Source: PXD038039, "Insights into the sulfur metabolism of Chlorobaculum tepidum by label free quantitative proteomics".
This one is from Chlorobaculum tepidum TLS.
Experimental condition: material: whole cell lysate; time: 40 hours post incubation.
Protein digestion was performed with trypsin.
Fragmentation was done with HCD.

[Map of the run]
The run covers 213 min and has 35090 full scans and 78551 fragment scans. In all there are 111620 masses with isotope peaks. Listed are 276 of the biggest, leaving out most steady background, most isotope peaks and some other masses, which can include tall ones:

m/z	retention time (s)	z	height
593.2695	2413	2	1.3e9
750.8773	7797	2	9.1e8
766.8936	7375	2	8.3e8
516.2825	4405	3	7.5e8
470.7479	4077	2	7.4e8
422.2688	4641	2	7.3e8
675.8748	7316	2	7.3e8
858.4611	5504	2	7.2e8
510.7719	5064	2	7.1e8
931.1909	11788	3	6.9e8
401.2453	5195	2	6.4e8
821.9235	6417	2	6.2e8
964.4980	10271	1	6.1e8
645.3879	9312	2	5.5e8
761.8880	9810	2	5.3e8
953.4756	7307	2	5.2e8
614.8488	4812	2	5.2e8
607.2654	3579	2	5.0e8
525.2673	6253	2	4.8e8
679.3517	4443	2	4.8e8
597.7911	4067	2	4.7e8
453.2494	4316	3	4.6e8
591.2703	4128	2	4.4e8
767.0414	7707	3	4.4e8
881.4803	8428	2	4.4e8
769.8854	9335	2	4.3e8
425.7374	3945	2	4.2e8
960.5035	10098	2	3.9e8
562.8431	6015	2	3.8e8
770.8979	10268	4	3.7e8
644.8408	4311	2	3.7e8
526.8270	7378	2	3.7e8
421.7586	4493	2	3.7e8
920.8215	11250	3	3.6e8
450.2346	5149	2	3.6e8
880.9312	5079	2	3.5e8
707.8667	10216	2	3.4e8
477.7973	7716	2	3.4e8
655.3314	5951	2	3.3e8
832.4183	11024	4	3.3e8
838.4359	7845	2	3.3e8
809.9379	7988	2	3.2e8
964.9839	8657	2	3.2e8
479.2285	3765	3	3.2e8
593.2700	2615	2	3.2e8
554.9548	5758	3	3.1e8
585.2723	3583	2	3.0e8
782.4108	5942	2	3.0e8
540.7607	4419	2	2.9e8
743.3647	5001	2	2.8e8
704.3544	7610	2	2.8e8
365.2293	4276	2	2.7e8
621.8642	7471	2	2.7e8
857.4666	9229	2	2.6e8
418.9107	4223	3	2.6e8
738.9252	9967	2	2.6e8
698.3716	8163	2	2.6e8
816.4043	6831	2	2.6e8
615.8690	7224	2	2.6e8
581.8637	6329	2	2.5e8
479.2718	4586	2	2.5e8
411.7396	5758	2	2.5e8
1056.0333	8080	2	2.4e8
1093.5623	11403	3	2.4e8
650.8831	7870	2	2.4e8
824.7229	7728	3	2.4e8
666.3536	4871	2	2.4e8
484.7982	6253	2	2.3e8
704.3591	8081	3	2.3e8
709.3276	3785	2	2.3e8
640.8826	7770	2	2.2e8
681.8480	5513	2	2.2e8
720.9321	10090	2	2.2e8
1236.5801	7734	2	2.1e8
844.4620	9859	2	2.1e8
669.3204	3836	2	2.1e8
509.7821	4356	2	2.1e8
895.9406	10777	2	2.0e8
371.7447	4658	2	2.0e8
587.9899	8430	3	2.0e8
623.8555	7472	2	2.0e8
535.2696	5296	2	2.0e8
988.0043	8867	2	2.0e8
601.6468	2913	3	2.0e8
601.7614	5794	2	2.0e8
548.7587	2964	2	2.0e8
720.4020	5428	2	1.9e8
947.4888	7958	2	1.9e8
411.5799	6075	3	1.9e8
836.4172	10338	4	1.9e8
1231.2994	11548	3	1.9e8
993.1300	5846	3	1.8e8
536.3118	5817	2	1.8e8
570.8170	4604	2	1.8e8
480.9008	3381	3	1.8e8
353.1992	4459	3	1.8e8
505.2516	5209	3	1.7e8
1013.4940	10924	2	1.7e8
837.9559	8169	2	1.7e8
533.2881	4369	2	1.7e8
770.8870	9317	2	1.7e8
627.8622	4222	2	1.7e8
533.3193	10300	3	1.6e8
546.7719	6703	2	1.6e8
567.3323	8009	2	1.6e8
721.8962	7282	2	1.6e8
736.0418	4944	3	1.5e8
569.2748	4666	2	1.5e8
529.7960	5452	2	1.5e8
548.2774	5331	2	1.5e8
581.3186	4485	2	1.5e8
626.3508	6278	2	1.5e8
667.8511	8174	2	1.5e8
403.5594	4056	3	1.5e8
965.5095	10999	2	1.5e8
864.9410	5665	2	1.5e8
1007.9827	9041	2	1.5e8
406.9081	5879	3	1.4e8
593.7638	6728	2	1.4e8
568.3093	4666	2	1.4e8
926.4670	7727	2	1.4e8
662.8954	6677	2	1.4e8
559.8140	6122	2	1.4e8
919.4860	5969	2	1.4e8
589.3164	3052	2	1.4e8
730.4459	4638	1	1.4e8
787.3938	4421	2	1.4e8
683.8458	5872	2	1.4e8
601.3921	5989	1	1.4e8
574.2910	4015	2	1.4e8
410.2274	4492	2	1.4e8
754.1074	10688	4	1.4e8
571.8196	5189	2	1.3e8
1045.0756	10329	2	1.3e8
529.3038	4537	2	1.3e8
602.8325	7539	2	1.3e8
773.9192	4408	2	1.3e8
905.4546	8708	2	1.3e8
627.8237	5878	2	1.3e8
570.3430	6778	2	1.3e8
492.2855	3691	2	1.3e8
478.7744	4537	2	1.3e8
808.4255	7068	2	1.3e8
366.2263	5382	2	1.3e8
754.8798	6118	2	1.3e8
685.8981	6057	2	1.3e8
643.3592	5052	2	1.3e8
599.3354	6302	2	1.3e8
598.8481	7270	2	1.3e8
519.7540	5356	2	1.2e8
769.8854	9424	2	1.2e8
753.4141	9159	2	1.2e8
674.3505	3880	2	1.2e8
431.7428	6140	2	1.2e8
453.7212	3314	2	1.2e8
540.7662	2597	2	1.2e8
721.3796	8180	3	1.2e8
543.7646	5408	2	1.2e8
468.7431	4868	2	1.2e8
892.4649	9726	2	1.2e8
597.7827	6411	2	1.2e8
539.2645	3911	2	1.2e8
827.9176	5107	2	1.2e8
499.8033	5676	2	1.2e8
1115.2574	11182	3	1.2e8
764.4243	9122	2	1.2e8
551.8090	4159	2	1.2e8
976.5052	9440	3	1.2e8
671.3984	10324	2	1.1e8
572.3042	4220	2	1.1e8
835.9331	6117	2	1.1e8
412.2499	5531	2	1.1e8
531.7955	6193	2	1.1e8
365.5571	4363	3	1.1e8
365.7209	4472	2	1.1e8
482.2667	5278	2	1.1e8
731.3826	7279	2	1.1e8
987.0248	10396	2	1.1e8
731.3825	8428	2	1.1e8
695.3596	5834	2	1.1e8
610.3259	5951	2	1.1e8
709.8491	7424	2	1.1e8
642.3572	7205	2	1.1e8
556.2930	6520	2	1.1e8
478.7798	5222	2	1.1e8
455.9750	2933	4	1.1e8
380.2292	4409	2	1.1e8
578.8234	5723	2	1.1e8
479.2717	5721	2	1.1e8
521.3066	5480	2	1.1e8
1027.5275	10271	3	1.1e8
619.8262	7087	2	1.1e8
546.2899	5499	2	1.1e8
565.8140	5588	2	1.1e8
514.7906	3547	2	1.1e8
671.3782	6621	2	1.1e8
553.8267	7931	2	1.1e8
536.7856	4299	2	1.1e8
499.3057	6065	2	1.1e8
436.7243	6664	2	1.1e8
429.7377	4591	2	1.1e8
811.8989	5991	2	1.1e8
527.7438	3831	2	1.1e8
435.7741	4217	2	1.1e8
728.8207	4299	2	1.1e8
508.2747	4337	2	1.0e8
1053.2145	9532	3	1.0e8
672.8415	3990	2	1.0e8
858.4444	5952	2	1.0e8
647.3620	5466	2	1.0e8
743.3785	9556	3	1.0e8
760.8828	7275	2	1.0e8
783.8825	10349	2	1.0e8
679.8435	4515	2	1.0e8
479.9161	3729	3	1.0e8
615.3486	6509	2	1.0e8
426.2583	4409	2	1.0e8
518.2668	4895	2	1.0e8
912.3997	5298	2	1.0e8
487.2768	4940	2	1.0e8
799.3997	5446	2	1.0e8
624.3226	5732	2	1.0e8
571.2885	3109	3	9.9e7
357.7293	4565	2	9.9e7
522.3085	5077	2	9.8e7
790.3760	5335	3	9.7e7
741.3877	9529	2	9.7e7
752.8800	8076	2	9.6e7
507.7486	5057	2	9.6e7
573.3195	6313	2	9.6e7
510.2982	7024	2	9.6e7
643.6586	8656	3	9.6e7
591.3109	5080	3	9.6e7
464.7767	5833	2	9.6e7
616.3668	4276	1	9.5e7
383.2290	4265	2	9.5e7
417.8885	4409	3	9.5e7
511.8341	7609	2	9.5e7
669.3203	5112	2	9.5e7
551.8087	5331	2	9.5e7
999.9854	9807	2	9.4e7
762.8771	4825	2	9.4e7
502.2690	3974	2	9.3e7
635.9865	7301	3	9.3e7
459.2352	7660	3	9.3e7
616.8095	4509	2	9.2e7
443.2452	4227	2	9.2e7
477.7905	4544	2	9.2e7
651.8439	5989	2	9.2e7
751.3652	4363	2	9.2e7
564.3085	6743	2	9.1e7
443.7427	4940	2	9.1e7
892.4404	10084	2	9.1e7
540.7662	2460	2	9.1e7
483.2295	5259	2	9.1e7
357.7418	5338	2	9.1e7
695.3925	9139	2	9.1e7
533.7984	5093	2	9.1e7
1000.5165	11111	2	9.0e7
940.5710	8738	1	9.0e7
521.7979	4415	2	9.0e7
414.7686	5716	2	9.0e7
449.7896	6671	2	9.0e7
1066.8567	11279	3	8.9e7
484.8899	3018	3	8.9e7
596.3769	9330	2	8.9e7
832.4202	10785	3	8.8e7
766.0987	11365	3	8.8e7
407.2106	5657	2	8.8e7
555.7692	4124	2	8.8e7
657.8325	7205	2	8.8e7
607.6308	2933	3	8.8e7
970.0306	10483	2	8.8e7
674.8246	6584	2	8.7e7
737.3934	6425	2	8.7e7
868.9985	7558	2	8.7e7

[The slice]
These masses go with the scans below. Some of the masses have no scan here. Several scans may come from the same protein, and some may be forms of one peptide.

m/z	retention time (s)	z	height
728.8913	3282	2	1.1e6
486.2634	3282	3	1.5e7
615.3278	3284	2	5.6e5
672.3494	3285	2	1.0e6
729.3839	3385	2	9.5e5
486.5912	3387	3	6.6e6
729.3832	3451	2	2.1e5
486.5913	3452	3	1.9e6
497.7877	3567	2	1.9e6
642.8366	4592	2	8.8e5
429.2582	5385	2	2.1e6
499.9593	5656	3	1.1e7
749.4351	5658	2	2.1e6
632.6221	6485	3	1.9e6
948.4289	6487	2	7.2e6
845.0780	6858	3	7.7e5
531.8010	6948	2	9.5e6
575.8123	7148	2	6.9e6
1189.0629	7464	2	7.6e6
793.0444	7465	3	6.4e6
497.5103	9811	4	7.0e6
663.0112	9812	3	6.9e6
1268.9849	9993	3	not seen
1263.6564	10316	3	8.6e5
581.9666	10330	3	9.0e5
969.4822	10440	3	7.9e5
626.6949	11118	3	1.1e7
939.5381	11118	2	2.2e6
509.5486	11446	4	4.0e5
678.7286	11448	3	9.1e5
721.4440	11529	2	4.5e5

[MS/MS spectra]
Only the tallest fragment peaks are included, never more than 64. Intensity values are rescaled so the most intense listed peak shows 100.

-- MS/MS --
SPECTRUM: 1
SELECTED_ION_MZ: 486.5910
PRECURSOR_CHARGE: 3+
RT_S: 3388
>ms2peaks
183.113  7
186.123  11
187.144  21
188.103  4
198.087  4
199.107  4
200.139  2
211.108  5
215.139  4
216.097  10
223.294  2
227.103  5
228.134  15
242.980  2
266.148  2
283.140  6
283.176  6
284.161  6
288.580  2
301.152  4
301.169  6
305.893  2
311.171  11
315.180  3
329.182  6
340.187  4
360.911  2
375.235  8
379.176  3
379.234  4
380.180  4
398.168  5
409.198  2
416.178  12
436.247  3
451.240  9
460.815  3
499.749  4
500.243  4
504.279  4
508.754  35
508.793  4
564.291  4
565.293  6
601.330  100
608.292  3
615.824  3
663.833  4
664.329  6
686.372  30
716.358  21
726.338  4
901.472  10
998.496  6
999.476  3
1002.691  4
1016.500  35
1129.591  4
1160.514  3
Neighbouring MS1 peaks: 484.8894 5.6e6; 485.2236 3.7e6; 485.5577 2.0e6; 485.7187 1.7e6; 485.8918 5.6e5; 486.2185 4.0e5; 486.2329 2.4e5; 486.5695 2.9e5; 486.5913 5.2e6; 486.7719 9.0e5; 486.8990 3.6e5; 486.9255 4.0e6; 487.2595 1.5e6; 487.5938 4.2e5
Ion assignments: 375.235: y3, 504.279: y4, 601.330: y5, 301.169: y5²⁺, 716.358: y6, 901.472: y8, 451.240: y8²⁺, 1016.500: y9, 508.754: y9²⁺, 1129.591: y10, 565.293: y10²⁺, 615.824: y11²⁺, 228.134: b2, 329.182: b3, 998.496: y9-H2O, 999.476: y9-NH3, 499.749: y9-H2O²⁺, 500.243: y9-NH3²⁺, 663.833: y12-H2O²⁺, 664.329: y12-NH3²⁺, 211.108: b2-NH3, 311.171: b3-H2O, 200.139: a2, 186.123: int(GK), 187.144: int(TI-CO), 188.103: int(NT-CO), 198.087: int(NT-H2O), 199.107: int(PE-CO), 215.139: int(TI), 216.097: int(NT), 227.103: int(PE), 301.152: int(N[Deamidated]GK), 416.178: int(N[Deamidated]GKD)
Peptide call: INTIN[Deamidated]GKDPEVTR (prob. 99%)
Protein: Transcription termination factor Rho (rho, Q8KFQ8)

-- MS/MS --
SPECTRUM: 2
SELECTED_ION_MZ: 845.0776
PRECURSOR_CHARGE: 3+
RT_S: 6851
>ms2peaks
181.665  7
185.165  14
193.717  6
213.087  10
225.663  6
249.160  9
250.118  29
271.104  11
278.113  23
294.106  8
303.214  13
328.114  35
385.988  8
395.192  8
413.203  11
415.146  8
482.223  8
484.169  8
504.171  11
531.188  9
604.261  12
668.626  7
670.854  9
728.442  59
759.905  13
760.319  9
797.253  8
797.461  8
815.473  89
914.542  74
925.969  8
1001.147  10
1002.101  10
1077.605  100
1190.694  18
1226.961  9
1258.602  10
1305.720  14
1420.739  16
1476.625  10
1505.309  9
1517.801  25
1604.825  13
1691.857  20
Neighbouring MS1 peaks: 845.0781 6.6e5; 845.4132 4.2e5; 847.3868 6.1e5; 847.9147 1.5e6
Ion assignments: 303.214: y2, 728.442: y6, 815.473: y7, 914.542: y8, 1077.605: y9, 1190.694: y10, 1305.720: y11, 1420.739: y12, 1517.801: y13, 1604.825: y14, 1691.857: y15, 797.461: y7-H2O, 271.104: b3-H2O, 213.087: int(PD), 250.118: int(NY-CO), 278.113: int(NY), 328.114: int(PDD), 415.146: int(SPDD), 604.261: int(PDDIY)
Peptide call: SSNYNYLSSPDDIYVSPSQIKR (prob. 99%)
Protein: Transcription termination factor Rho (rho, Q8KFQ8)

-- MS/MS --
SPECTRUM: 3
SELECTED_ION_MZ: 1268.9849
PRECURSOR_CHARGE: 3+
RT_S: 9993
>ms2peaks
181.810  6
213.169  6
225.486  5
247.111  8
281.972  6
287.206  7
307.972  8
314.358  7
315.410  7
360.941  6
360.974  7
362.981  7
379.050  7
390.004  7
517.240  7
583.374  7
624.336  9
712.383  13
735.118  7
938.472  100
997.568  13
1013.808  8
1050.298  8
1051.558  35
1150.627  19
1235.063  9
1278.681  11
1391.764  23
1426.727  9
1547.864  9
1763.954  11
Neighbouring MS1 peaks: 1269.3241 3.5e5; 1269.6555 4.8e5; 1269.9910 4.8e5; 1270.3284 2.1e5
Ion assignments: 712.383: y6, 938.472: y8, 1051.558: y9, 1150.627: y10, 1278.681: y11, 1391.764: y12, 1547.864: y14, 997.568: b9, 624.336: b6-H2O, 247.111: int(VM[Oxidation])
Peptide call: IIEAQSLKNPDSESGQVM[Oxidation]VNTGVLQVIPEGYGFLR (prob. 60%) / anything else (prob. 40%)
Protein: Transcription termination factor Rho (rho, Q8KFQ8), if the peptide is right

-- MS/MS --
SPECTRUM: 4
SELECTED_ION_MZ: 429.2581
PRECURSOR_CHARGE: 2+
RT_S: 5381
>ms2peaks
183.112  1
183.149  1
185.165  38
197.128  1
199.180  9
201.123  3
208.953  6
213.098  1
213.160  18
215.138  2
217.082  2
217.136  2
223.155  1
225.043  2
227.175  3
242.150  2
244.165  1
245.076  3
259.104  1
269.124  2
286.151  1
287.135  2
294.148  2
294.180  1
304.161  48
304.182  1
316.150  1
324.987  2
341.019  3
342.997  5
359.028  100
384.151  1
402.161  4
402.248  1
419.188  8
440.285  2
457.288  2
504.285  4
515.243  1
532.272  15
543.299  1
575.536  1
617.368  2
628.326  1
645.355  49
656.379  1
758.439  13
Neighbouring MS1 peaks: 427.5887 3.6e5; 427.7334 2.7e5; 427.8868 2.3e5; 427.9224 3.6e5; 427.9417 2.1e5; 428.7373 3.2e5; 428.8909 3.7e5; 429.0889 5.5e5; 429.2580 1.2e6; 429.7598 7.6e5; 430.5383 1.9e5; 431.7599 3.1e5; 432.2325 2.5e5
Ion assignments: 304.161: y2, 419.188: y3, 532.272: y4, 645.355: y5, 758.439: y6, 213.160: b2, 286.151: y2-H2O, 287.135: y2-NH3, 402.161: y3-NH3, 515.243: y4-NH3, 628.326: y5-NH3, 185.165: a2, 199.180: int(LL-CO), 217.082: int(DE-CO), 227.175: int(LL), 245.076: int(DE)
Peptide call: VLLIDER (prob. 99%)
Protein: Transcription termination factor Rho (rho, Q8KFQ8)

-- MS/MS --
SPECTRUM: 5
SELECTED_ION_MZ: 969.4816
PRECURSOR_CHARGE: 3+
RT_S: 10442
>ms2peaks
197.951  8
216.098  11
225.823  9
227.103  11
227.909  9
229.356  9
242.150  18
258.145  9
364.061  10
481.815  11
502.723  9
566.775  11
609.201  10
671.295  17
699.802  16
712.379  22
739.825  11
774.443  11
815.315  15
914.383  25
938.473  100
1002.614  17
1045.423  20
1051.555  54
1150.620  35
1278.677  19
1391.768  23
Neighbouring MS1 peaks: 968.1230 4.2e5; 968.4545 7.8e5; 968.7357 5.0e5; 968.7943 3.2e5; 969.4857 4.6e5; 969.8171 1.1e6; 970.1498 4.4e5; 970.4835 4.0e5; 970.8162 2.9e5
Ion assignments: 712.379: y6, 938.473: y8, 1051.555: y9, 1150.620: y10, 1278.677: y11, 1391.768: y12, 815.315: b8, 914.383: b9, 1045.423: b10, 216.098: int(NT), 227.103: int(PE), 242.150: int(LQ), 258.145: int(TGV)
Peptide call: NPDSESGQVMVNTGVLQVIPEGYGFLR (prob. 90%)
Protein: Transcription termination factor Rho (rho, Q8KFQ8)

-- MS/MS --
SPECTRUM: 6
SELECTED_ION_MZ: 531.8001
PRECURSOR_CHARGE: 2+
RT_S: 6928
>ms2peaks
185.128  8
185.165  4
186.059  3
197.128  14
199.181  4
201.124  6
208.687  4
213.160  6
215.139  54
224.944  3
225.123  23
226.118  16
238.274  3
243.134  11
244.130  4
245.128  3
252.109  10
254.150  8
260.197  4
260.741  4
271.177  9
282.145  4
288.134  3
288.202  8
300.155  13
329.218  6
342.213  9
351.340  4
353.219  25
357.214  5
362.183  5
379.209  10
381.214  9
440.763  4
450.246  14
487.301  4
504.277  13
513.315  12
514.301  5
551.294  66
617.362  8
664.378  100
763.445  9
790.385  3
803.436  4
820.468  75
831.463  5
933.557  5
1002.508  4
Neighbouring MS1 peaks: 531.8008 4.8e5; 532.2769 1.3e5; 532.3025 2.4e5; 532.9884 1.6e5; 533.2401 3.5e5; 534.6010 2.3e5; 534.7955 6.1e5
Ion assignments: 379.209: y3, 450.246: y4, 551.294: y5, 664.378: y6, 763.445: y7, 820.468: y8, 933.557: y9, 243.134: b2, 300.155: b3, 362.183: y3-NH3, 803.436: y8-NH3, 225.123: b2-H2O, 282.145: b3-H2O, 381.214: b4-H2O, 215.139: a2, 185.165: int(VI-CO), 213.160: int(VI)
Peptide call: ELGVITAGFR (prob. 99%)
Protein: Transcription termination factor Rho (rho, Q8KFQ8)

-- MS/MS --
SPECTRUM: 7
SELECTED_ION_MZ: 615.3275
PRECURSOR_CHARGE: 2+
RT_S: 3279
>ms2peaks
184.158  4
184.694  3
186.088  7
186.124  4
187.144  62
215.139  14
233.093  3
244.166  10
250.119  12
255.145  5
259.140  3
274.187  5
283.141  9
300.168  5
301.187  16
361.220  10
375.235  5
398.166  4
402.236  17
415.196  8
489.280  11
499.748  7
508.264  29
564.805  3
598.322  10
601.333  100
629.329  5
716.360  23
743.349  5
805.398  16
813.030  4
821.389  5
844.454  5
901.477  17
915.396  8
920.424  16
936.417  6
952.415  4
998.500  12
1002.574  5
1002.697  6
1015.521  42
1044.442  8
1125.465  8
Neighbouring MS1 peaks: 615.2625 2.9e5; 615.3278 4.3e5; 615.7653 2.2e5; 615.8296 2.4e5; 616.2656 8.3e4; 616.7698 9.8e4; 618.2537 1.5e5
Relative to scan 1, the neutral mass is about 228.11 Da lighter. Shared peaks include that scan's y3, y5, y6 and y8.
Ion assignments: 375.235: y3, 601.333: y5, 716.360: y6, 844.454: y7, 901.477: y8, 1015.521: y9, 508.264: y9²⁺, 564.805: y10²⁺, 215.139: b2, 629.329: b6, 259.140: y2-NH3, 998.500: y9-NH3, 499.748: y9-NH3²⁺, 187.144: a2, 301.187: a3, 186.124: int(GK), 300.168: int(NGK), 415.196: int(NGKD)
Peptide call: TINGKDPEVTR (prob. 99%)
Protein: Transcription termination factor Rho (rho, Q8KFQ8)

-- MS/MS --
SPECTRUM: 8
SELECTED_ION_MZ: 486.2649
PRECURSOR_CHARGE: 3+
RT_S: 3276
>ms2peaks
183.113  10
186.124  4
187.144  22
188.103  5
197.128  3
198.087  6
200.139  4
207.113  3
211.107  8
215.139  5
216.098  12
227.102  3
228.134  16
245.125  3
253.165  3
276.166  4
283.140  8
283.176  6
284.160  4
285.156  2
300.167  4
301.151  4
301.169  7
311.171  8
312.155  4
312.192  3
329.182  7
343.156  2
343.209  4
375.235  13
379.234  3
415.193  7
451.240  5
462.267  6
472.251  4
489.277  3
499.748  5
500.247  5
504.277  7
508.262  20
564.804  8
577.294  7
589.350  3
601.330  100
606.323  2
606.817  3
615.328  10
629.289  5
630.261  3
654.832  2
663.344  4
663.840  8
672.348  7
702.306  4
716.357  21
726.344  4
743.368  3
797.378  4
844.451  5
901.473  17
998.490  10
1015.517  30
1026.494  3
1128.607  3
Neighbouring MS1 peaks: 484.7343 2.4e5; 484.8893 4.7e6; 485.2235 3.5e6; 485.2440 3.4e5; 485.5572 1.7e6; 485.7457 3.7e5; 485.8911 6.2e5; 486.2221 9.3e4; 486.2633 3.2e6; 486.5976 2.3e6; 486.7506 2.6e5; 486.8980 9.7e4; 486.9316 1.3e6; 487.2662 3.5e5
Against scan 1, the neutral mass is about 0.98 Da lighter. The peaks in common include scan 1's b3, y3, y4, y5, y5²⁺, y6, y8 and y8²⁺. Moved by the same mass, divided by the ion's charge: scan 1's y9 to 1015.517, y9²⁺ to 508.262, y10 to 1128.607, y10²⁺ to 564.804, y11²⁺ to 615.328.
Ion assignments: 276.166: y2, 375.235: y3, 504.277: y4, 601.330: y5, 301.169: y5²⁺, 716.357: y6, 844.451: y7, 901.473: y8, 451.240: y8²⁺, 1015.517: y9, 508.262: y9²⁺, 1128.607: y10, 564.804: y10²⁺, 615.328: y11²⁺, 672.348: y12²⁺, 228.134: b2, 329.182: b3, 998.490: y9-NH3, 499.748: y9-NH3²⁺, 606.323: y11-H2O²⁺, 606.817: y11-NH3²⁺, 663.344: y12-H2O²⁺, 663.840: y12-NH3²⁺, 211.107: b2-NH3, 311.171: b3-H2O, 312.155: b3-NH3, 200.139: a2, 186.124: int(GK), 187.144: int(TI-CO), 188.103: int(NT-CO), 197.128: int(TI-H2O), 198.087: int(NT-H2O), 215.139: int(TI), 216.098: int(NT), 227.102: int(PE), 285.156: int(ING), 300.167: int(NGK), 301.151: int(GKD), 415.193: int(NGKD), 500.247: y9-NH3²⁺ M+1
Peptide call: INTINGKDPEVTR (prob. 99%)
Protein: Transcription termination factor Rho (rho, Q8KFQ8)

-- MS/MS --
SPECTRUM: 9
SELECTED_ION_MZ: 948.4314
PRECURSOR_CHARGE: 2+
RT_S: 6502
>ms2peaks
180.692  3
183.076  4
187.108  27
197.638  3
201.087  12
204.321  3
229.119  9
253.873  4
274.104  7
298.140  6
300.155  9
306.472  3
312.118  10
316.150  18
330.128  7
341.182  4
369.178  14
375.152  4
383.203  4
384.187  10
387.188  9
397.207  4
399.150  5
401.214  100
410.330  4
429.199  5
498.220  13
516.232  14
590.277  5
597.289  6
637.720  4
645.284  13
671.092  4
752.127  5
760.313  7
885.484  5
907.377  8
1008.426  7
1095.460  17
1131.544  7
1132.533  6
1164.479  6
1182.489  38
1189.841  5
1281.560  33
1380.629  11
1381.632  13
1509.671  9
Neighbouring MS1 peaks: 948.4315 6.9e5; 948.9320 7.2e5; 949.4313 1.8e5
Ion assignments: 401.214: y3, 645.284: y5, 760.313: y6, 907.377: y7, 1008.426: y8, 1095.460: y9, 1182.489: y10, 1281.560: y11, 1509.671: y13, 187.108: b2, 316.150: b3, 387.188: b4, 516.232: b5, 1380.629: b13, 383.203: y3-H2O, 384.187: y3-NH3, 1164.479: y10-H2O, 298.140: b3-H2O, 369.178: b4-H2O, 498.220: b5-H2O, 597.289: b6-H2O, 183.076: int(EA-H2O), 201.087: int(EA), 229.119: int(VE), 300.155: int(VEA), 312.118: int(EAE-H2O), 330.128: int(EAE), 429.199: int(VEAE), 1381.632: b13 M+1
Peptide call: SVEAEVVSSTFDEDPER (prob. 99%)
Protein: Transcription termination factor Rho (rho, Q8KFQ8)

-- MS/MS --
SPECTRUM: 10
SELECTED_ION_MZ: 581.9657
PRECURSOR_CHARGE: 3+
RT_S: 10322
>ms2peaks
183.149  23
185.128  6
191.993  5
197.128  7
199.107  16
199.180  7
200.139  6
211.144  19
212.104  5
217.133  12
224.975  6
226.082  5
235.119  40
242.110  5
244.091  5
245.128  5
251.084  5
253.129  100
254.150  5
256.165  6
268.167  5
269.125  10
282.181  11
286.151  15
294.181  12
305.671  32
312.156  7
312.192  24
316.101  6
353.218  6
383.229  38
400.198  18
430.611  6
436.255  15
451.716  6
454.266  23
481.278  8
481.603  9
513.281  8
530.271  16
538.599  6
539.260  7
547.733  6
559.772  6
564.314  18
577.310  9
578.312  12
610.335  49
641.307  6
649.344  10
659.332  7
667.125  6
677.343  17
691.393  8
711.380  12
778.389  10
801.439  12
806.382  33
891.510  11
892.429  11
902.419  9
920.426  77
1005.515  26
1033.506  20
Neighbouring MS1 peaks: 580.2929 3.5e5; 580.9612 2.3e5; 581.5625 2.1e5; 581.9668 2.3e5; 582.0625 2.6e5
Ion assignments: 253.129: y2, 400.198: y3, 513.281: y4, 610.335: y5, 305.671: y5²⁺, 711.380: y6, 286.151: b2, 530.271: b4, 677.343: b5, 806.382: b6, 920.426: b7, 1033.506: b8, 235.119: y2-H2O, 269.125: b2-NH3, 659.332: b5-H2O, 902.419: b7-H2O, 451.716: b7-H2O²⁺, 649.344: a5, 778.389: a6, 892.429: a7, 1005.515: a8, 183.149: int(PL-CO), 199.107: int(TP), 211.144: int(PL), 217.133: int(PF-CO), 226.082: int(EN-H2O), 244.091: int(EN), 245.128: int(PF), 294.181: int(LTP-H2O), 312.192: int(LTP)
Peptide call: ERPFFENLTPLFPH (prob. 99%)
Protein: Transcription termination factor Rho (rho, Q8KFQ8)

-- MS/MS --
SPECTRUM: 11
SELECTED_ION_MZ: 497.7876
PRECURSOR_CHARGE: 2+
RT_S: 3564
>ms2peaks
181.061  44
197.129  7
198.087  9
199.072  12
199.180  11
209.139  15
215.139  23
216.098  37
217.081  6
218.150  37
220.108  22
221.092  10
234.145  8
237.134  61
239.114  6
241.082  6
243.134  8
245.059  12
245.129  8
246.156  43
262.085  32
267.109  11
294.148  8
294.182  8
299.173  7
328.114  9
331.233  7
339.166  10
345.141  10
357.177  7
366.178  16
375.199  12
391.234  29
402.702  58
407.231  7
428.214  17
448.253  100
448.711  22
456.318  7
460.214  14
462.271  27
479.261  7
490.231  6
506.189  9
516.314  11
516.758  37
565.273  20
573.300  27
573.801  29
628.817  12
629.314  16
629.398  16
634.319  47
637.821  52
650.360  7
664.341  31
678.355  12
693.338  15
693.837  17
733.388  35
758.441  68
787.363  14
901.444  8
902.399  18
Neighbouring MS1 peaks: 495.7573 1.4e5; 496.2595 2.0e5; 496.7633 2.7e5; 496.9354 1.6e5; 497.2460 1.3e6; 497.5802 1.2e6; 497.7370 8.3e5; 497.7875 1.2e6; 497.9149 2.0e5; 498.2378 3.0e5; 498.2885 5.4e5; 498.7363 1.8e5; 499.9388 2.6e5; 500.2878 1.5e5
Ion assignments: 218.150: y2, 331.233: y3, 516.314: y5, 629.398: y6, 758.441: y7, 448.253: y8²⁺, 237.134: b2, 366.178: b3, 479.261: b4, 664.341: b6, 209.139: a2, 299.173: int(LNA), 339.166: int(ELN-H2O), 357.177: int(ELN), 428.214: int(ELNA)
Peptide call: VHELNAIAK (prob. 99%)
Protein: Transcription termination factor Rho (rho, Q8KFQ8)
Probably co-isolated: NM[Oxidation]VGDAPFK [z=2] - 262.085: b2, 294.182: y2, 391.234: y3, 462.271: y4, 634.319: y6, 733.388: y7

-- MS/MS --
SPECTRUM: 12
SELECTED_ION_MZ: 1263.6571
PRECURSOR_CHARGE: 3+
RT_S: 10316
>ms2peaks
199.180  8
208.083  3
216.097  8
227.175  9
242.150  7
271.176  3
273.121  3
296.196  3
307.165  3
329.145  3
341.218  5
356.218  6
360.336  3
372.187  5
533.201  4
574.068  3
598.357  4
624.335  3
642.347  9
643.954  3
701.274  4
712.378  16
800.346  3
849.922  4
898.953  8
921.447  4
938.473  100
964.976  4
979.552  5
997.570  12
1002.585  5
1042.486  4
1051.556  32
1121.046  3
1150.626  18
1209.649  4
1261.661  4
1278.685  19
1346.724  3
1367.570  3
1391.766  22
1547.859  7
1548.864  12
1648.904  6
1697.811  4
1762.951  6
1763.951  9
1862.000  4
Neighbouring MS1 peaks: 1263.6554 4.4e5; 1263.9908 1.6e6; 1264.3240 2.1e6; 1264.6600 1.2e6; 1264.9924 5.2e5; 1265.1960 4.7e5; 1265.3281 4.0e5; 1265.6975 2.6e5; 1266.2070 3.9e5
Against scan 5, this peptide measures about 882.53 Da heavier. The peaks in common include scan 5's y6, y8, y9, y10, y11 and y12.
Ion assignments: 712.378: y6, 938.473: y8, 1051.556: y9, 1150.626: y10, 1278.685: y11, 1391.766: y12, 1547.859: y14, 1648.904: y15, 1762.951: y16, 227.175: b2, 356.218: b3, 642.347: b6, 997.570: b9, 1209.649: b11, 898.953: b17²⁺, 271.176: y2-NH3, 921.447: y8-NH3, 1261.661: y11-NH3, 624.335: b6-H2O, 979.552: b9-H2O, 199.180: a2, 216.097: int(QS), 242.150: int(LQ), 273.121: int(SGQ), 329.145: int(EAQ), 341.218: int(VLQ), 372.187: int(SGQV), 1548.864: y14 M+1, 1763.951: y16 M+1
Peptide call: IIEAQSLKNPDSESGQVMVNTGVLQVIPEGYGFLR (prob. 99%)
Protein: Transcription termination factor Rho (rho, Q8KFQ8)

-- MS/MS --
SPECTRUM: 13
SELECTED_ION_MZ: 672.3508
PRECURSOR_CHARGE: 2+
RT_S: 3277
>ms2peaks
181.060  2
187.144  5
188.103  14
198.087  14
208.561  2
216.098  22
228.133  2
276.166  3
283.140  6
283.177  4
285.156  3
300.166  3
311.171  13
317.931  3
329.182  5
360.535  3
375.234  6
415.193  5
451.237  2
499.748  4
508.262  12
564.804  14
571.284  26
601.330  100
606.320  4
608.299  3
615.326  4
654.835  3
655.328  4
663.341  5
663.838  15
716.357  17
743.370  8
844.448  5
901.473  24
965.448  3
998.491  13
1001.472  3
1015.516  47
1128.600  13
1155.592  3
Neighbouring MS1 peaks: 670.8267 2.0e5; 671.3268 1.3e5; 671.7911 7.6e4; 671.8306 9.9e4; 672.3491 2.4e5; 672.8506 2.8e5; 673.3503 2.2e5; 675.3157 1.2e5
Against scan 8, this peptide measures about 113.09 Da lighter. The peaks in common include scan 8's y7, y8, y8²⁺, y9, y9²⁺, y10, y10²⁺ and y11²⁺. Shifted by that mass: that scan's b3 to 216.098 (b2 here).
Ion assignments: 276.166: y2, 375.234: y3, 601.330: y5, 716.357: y6, 844.448: y7, 901.473: y8, 451.237: y8²⁺, 1015.516: y9, 508.262: y9²⁺, 1128.600: y10, 564.804: y10²⁺, 615.326: y11²⁺, 216.098: b2, 329.182: b3, 743.370: b7, 998.491: y9-NH3, 499.748: y9-NH3²⁺, 606.320: y11-H2O²⁺, 198.087: b2-H2O, 311.171: b3-H2O, 188.103: a2, 663.341: precursor-H2O²⁺, 663.838: precursor-NH3²⁺, 228.133: int(IN), 285.156: int(ING), 300.166: int(NGK), 415.193: int(NGKD)
Peptide call: NTINGKDPEVTR (prob. 99%)
Protein: Transcription termination factor Rho (rho, Q8KFQ8)

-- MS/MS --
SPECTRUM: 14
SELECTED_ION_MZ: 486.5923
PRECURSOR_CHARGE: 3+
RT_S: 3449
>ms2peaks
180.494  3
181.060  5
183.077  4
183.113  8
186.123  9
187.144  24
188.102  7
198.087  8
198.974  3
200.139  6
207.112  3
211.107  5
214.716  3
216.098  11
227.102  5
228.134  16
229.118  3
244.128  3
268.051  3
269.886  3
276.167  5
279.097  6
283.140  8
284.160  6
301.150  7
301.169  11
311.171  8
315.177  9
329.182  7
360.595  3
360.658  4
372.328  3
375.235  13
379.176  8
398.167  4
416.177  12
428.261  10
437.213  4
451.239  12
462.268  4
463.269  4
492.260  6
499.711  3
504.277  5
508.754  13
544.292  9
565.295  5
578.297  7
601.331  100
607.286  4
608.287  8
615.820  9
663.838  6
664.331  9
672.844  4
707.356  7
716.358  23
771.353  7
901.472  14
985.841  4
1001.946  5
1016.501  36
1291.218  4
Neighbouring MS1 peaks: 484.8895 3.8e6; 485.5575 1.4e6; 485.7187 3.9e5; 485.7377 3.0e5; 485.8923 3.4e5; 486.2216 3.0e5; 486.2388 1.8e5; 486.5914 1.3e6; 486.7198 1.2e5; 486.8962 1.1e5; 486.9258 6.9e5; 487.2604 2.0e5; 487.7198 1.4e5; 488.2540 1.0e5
Same precursor as scan 1. The peaks in common include scan 1's y5²⁺, y6, y8, y8²⁺, y9, y9²⁺, y10²⁺ and y11²⁺.
Ion assignments: 276.167: y2, 375.235: y3, 504.277: y4, 601.331: y5, 301.169: y5²⁺, 716.358: y6, 901.472: y8, 451.239: y8²⁺, 1016.501: y9, 508.754: y9²⁺, 565.295: y10²⁺, 615.820: y11²⁺, 672.844: y12²⁺, 228.134: b2, 329.182: b3, 244.128: y4-NH3²⁺, 663.838: y12-H2O²⁺, 664.331: y12-NH3²⁺, 211.107: b2-NH3, 311.171: b3-H2O, 200.139: a2, 186.123: int(GK), 188.102: int(NT-CO), 198.087: int(NT-H2O), 216.098: int(NT), 227.102: int(PE), 229.118: int(IN[Deamidated]), 301.150: int(N[Deamidated]GK), 416.177: int(N[Deamidated]GKD)
Peptide call: INTIN[Deamidated]GKDPEVTR (prob. 99%)
Protein: Transcription termination factor Rho (rho, Q8KFQ8)

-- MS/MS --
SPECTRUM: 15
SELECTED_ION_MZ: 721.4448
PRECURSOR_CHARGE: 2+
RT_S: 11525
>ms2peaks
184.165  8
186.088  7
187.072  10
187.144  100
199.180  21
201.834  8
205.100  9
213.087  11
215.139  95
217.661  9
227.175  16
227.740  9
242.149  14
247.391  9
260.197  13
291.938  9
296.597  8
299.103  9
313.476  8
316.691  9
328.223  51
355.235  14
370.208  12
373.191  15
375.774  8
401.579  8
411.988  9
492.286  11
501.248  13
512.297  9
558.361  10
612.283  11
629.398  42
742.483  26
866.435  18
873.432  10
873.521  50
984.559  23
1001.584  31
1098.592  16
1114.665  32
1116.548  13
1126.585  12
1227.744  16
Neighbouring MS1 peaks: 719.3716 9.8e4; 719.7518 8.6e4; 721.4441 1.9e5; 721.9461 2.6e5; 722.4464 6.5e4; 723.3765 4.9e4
Ion assignments: 260.197: y2, 558.361: y5, 629.398: y6, 742.483: y7, 873.521: y8, 1001.584: y9, 1114.665: y10, 1227.744: y11, 215.139: b2, 328.223: b3, 984.559: y9-NH3, 187.144: a2, 186.088: int(AN), 199.180: int(IL-CO), 227.175: int(IL), 242.149: int(LQ), 355.235: int(LLQ), 370.208: int(IANA), 373.191: int(LQM)
Peptide call: TILLQMIANAIIK (prob. 99%)
Protein: Transcription termination factor Rho (rho, Q8KFQ8)

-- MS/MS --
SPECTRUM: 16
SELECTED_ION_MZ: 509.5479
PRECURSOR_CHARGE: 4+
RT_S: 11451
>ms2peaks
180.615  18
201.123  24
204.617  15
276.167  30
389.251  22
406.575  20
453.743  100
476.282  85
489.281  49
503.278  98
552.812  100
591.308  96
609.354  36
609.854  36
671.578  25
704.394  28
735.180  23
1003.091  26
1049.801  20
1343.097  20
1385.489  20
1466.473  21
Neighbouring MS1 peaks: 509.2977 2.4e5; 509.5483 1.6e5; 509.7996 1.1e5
Ion assignments: 276.167: y2, 389.251: y3, 476.282: y4, 591.308: y5, 704.394: y6, 453.743: b8²⁺, 503.278: b9²⁺, 552.812: b10²⁺, 609.354: b11²⁺, 406.575: b11³⁺, 201.123: int(SI), 609.854: b11²⁺ M+1
Peptide call: RLVEVGHDVVILLDSITR at M+1 (prob. 99%)
Protein: Transcription termination factor Rho (rho, Q8KFQ8)

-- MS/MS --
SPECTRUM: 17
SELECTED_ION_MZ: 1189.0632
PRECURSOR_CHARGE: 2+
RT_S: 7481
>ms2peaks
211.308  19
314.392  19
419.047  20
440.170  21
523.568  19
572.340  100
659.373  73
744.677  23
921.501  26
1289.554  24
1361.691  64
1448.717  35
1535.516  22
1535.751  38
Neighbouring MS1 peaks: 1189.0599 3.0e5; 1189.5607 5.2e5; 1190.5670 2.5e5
Compared with scan 2, this peptide measures about 156.10 Da lighter. Shifted by that mass: scan 2's y6 to 572.340 (y5 here), y7 to 659.373 (y6 here), y9 to 921.501 (y8 here), y13 to 1361.691 (y12 here), y14 to 1448.717 (y13 here).
Ion assignments: 572.340: y5, 659.373: y6, 921.501: y8, 1361.691: y12, 1448.717: y13, 1535.751: y14
Peptide call: SSNYNYLSSPDDIYVSPSQIK (prob. 90%)
Protein: Transcription termination factor Rho (rho, Q8KFQ8)

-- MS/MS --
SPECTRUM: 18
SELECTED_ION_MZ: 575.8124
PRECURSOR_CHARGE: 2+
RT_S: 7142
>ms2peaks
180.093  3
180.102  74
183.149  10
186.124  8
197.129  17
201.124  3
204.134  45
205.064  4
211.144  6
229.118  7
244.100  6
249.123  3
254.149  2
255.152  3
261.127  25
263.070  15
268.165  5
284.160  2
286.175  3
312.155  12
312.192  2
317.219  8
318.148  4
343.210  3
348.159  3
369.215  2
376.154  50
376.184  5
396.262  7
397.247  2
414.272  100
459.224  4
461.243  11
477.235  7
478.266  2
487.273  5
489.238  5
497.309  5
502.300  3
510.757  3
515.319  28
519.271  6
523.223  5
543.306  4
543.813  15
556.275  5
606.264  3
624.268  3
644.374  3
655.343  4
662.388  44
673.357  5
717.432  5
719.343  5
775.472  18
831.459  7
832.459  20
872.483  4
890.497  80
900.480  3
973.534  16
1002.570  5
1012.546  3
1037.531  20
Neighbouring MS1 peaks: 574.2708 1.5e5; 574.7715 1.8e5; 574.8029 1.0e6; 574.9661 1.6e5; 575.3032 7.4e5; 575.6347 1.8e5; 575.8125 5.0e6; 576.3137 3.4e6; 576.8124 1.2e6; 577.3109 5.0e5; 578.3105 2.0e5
Ion assignments: 204.134: y2, 317.219: y3, 414.272: y4, 515.319: y5, 662.388: y6, 775.472: y7, 890.497: y8, 1037.531: y9, 519.271: y9²⁺, 261.127: b2, 376.154: b3, 489.238: b4, 186.124: y2-H2O, 396.262: y4-H2O, 397.247: y4-NH3, 497.309: y5-H2O, 644.374: y6-H2O, 872.483: y8-H2O, 973.534: y9-CH4SO, 487.273: y9-CH4SO²⁺, 510.757: y9-NH3²⁺, 197.129: b2-CH4SO, 312.155: b3-CH4SO, 673.357: b6-CH4SO, 719.343: b6-H2O, 348.159: a3, 461.243: a4, 543.813: precursor-CH4SO²⁺, 183.149: int(PI-CO), 201.124: int(DI-CO), 211.144: int(PI), 229.118: int(DI), 249.123: int(FT), 263.070: int(M[Oxidation]D), 268.165: int(PIG), 312.192: int(TPI), 369.215: int(TPIG), 376.184: int(DIF), 477.235: int(DIFT), 523.223: int(M[Oxidation]DIF)
Peptide call: IM[Oxidation]DIFTPIGK (prob. 99%)
Protein: Transcription termination factor Rho (rho, Q8KFQ8)

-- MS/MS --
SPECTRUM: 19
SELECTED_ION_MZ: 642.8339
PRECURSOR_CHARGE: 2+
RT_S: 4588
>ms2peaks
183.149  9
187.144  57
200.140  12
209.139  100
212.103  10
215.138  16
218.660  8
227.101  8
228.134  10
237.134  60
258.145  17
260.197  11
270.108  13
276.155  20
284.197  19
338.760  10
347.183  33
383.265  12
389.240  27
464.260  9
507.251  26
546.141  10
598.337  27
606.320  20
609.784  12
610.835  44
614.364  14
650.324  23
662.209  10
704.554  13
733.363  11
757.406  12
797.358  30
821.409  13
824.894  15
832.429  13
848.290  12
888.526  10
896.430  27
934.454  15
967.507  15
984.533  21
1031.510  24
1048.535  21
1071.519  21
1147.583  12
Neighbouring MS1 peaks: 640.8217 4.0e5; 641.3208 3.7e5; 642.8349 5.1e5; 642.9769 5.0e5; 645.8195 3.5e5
Ion assignments: 276.155: y2, 389.240: y3, 821.409: y7, 1048.535: y9, 237.134: b2, 464.260: b4, 650.324: b6, 797.358: b7, 896.430: b8, 258.145: y2-H2O, 757.406: y7-CH4SO, 984.533: y9-CH4SO, 1031.510: y9-NH3, 347.183: b3-H2O, 733.363: b7-CH4SO, 832.429: b8-CH4SO, 209.139: a2, 610.835: precursor-CH4SO²⁺, 200.140: int(VQ-CO), 228.134: int(VQ)
Peptide call: HVQVADM[Oxidation]VLEK (prob. 99%)
Protein: Transcription termination factor Rho (rho, Q8KFQ8)

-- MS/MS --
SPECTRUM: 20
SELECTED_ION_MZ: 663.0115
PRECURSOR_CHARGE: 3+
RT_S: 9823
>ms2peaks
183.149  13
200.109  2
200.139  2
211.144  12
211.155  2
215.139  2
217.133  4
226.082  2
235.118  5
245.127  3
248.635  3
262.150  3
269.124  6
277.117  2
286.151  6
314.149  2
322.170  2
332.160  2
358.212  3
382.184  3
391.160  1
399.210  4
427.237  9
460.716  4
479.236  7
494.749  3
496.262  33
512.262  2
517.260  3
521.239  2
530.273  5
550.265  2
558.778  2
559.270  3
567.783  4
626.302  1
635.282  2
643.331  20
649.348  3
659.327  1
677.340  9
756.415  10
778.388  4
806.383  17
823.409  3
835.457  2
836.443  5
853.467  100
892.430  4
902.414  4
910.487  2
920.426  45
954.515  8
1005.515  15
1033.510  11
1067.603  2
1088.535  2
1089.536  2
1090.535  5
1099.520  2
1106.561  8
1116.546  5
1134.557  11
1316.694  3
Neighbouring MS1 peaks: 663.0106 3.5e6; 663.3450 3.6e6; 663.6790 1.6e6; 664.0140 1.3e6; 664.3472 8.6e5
Against scan 10, the neutral mass is about 243.14 Da heavier. Recurring here: that scan's b2, b4, b5, b6, b7 and b8. Shifted by that mass, divided by the ion's charge: scan 10's y2 to 496.262 (y4 here), y3 to 643.331 (y5 here), y4 to 756.415 (y6 here), y5 to 853.467 (y7 here), y5²⁺ to 427.237 (y7²⁺ here).
Ion assignments: 262.150: y2, 399.210: y3, 200.109: y3²⁺, 496.262: y4, 248.635: y4²⁺, 643.331: y5, 322.170: y5²⁺, 756.415: y6, 853.467: y7, 427.237: y7²⁺, 954.515: y8, 1067.603: y9, 286.151: b2, 530.273: b4, 677.340: b5, 806.383: b6, 920.426: b7, 460.716: b7²⁺, 1033.510: b8, 517.260: b8²⁺, 1134.557: b9, 567.783: b9²⁺, 245.127: y2-NH3, 382.184: y3-NH3, 479.236: y4-NH3, 626.302: y5-NH3, 835.457: y7-H2O, 836.443: y7-NH3, 269.124: b2-NH3, 512.262: b4-H2O, 659.327: b5-H2O, 902.414: b7-H2O, 1116.546: b9-H2O, 558.778: b9-H2O²⁺, 559.270: b9-NH3²⁺, 649.348: a5, 778.388: a6, 892.430: a7, 1005.515: a8, 1106.561: a9, 183.149: int(PL-CO), 211.144: int(PL), 215.139: int(LT), 235.118: int(PH), 277.117: int(FE), 358.212: int(PLF), 391.160: int(FEN), 521.239: int(PFFE), 635.282: int(PFFEN)
Peptide call: ERPFFENLTPLFPHSR (prob. 99%)
Protein: Transcription termination factor Rho (rho, Q8KFQ8)

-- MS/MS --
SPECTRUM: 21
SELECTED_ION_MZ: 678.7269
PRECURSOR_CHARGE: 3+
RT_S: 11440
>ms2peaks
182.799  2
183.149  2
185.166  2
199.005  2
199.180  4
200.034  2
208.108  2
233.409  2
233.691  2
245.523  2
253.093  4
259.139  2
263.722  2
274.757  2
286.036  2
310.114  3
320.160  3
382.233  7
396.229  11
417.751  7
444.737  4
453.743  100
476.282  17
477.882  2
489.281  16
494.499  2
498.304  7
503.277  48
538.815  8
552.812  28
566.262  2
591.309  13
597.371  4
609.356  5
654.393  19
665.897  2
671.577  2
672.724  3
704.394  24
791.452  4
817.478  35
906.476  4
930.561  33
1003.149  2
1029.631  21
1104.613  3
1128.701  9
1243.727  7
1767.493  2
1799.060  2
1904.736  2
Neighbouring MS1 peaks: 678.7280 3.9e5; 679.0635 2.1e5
Ion assignments: 476.282: y4, 591.309: y5, 704.394: y6, 817.478: y7, 930.561: y8, 1029.631: y9, 1128.701: y10, 1243.727: y11, 498.304: b4, 597.371: b5, 654.393: b6, 791.452: b7, 396.229: b7²⁺, 906.476: b8, 453.743: b8²⁺, 503.277: b9²⁺, 1104.613: b10, 552.812: b10²⁺, 609.356: b11²⁺, 665.897: b12²⁺, 259.139: y2-NH3, 444.737: b8-H2O²⁺, 672.724: precursor-H2O³⁺, 253.093: int(HD), 310.114: int(GHD)
Peptide call: RLVEVGHDVVILLDSITR (prob. 99%)
Protein: Transcription termination factor Rho (rho, Q8KFQ8)

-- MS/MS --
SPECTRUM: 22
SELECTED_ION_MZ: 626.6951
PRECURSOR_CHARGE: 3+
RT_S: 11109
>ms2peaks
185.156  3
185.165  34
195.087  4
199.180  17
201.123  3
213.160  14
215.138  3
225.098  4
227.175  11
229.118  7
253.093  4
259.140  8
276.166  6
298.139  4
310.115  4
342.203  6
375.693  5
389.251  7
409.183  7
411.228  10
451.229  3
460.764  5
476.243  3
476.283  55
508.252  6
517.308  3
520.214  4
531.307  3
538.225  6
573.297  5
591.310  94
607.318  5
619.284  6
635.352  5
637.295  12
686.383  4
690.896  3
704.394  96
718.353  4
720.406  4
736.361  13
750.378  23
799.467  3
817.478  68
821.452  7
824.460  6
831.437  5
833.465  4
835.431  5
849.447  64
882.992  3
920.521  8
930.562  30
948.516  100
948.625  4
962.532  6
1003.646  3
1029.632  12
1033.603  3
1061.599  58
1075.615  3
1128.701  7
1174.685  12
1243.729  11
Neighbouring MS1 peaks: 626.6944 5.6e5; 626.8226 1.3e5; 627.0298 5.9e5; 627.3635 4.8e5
Relative to scan 21, the neutral mass is about 156.10 Da lighter. Recurring here: scan 21's y4, y5, y6, y7, y8, y9, y10 and y11. Shifted by that mass, divided by the ion's charge: scan 21's b4 to 342.203 (b3 here), b7 to 635.352 (b6 here), b8 to 750.378 (b7 here), b8²⁺ to 375.693 (b7²⁺ here), b10 to 948.516 (b9 here).
Ion assignments: 276.166: y2, 389.251: y3, 476.283: y4, 591.310: y5, 704.394: y6, 817.478: y7, 930.562: y8, 1029.632: y9, 1128.701: y10, 1243.729: y11, 690.896: y12²⁺, 833.465: y15²⁺, 882.992: y16²⁺, 213.160: b2, 342.203: b3, 635.352: b6, 750.378: b7, 375.693: b7²⁺, 849.447: b8, 948.516: b9, 1061.599: b10, 531.307: b10²⁺, 1174.685: b11, 259.140: y2-NH3, 573.297: y5-H2O, 686.383: y6-H2O, 799.467: y7-H2O, 824.460: y15-H2O²⁺, 831.437: b8-H2O, 185.165: a2, 821.452: a8, 920.521: a9, 1033.603: a10, 195.087: int(GH), 199.180: int(IL-CO), 201.123: int(SI), 215.138: int(IT), 225.098: int(HD-CO), 227.175: int(IL), 229.118: int(VE), 253.093: int(HD), 310.115: int(GHD), 409.183: int(VGHD), 451.229: int(HDVV)
Peptide call: LVEVGHDVVILLDSITR (prob. 99%)
Protein: Transcription termination factor Rho (rho, Q8KFQ8)

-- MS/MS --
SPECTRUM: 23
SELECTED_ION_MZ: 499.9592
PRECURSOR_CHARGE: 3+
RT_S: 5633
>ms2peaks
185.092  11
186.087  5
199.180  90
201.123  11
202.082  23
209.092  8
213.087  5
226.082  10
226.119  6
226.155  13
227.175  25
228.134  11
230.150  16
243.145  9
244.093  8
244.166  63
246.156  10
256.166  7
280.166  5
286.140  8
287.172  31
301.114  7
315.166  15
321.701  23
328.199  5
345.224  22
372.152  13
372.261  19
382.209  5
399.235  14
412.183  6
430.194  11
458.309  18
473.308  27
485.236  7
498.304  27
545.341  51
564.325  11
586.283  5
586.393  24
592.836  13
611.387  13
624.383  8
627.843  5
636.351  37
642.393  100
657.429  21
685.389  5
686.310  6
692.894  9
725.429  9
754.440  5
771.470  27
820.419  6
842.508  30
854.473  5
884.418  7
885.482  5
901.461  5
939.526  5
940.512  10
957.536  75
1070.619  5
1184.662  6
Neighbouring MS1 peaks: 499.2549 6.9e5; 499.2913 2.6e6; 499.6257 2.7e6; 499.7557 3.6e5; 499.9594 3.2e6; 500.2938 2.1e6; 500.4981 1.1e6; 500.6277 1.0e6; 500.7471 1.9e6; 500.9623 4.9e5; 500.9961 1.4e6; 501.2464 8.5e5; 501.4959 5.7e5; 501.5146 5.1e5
Ion assignments: 244.166: y2, 372.261: y3, 473.308: y4, 586.393: y5, 657.429: y6, 771.470: y7, 842.508: y8, 957.536: y9, 1070.619: y10, 564.325: y11²⁺, 1184.662: y12, 592.836: y12²⁺, 636.351: y13²⁺, 692.894: y14²⁺, 227.175: b2, 226.155: y2-H2O, 754.440: y7-NH3, 939.526: y9-H2O, 940.512: y9-NH3, 627.843: y13-NH3²⁺, 199.180: a2, 186.087: int(AN), 201.123: int(LS), 202.082: int(SGG), 228.134: int(GGI), 230.150: int(TK), 286.140: int(GID), 301.114: int(DAN), 315.166: int(LSGG), 372.152: int(DANA)
Peptide call: ILSGGIDANALTKPK (prob. 99%)
Protein: Transcription termination factor Rho (rho, Q8KFQ8)
Probably co-isolated: NKGVVLNEPSIVAR [z=3] - 243.145: b2, 246.156: y2, 345.224: y3, 399.235: b4, 458.309: y4, 498.304: b5, 545.341: y5, 611.387: b6, 642.393: y6, 725.429: b7, 854.473: b8, 885.482: y8

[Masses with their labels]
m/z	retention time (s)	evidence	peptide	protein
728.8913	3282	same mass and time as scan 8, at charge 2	INTINGKDPEVTR	rho
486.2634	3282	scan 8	INTINGKDPEVTR	rho
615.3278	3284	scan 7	TINGKDPEVTR	rho
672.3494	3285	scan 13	NTINGKDPEVTR	rho
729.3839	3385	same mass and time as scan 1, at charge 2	INTIN[Deamidated]GKDPEVTR	rho
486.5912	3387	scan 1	INTIN[Deamidated]GKDPEVTR	rho
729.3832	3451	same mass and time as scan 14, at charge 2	INTIN[Deamidated]GKDPEVTR	rho
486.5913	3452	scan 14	INTIN[Deamidated]GKDPEVTR	rho
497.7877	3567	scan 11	VHELNAIAK	rho
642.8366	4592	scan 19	HVQVADM[Oxidation]VLEK	rho
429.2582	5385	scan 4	VLLIDER	rho
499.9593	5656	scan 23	ILSGGIDANALTKPK	rho
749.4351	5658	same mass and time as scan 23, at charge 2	ILSGGIDANALTKPK	rho
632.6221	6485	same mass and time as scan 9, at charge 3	SVEAEVVSSTFDEDPER	rho
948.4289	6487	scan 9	SVEAEVVSSTFDEDPER	rho
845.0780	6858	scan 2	SSNYNYLSSPDDIYVSPSQIKR	rho
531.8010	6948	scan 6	ELGVITAGFR	rho
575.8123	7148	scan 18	IM[Oxidation]DIFTPIGK	rho
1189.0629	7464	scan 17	SSNYNYLSSPDDIYVSPSQIK	rho
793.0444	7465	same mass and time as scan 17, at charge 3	SSNYNYLSSPDDIYVSPSQIK	rho
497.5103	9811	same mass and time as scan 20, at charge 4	ERPFFENLTPLFPHSR	rho
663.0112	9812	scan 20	ERPFFENLTPLFPHSR	rho
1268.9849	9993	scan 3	IIEAQSLKNPDSESGQVM[Oxidation]VNTGVLQVIPEGYGFLR (uncertain)	rho, if the peptide is right
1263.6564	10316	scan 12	IIEAQSLKNPDSESGQVMVNTGVLQVIPEGYGFLR	rho
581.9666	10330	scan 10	ERPFFENLTPLFPH	rho
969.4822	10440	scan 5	NPDSESGQVMVNTGVLQVIPEGYGFLR	rho
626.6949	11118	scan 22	LVEVGHDVVILLDSITR	rho
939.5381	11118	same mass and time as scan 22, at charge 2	LVEVGHDVVILLDSITR	rho
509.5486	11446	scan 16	RLVEVGHDVVILLDSITR at M+1	rho
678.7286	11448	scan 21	RLVEVGHDVVILLDSITR	rho
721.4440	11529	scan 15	TILLQMIANAIIK	rho

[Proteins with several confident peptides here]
- Scans 1, 2, 4, 5, 6, 7, 8, 9, 10, 11, 12, 13, 14, 15, 16, 17, 18, 19, 20, 21, 22 and 23: 19 peptides of Transcription termination factor Rho (rho, Q8KFQ8). These scans cover residues 20-38, 46-102, 130-158, 172-181, 196-208, 217-223, 233-260, 263-280 and 295-309 of its 429 residues. Scan 3 may belong here too.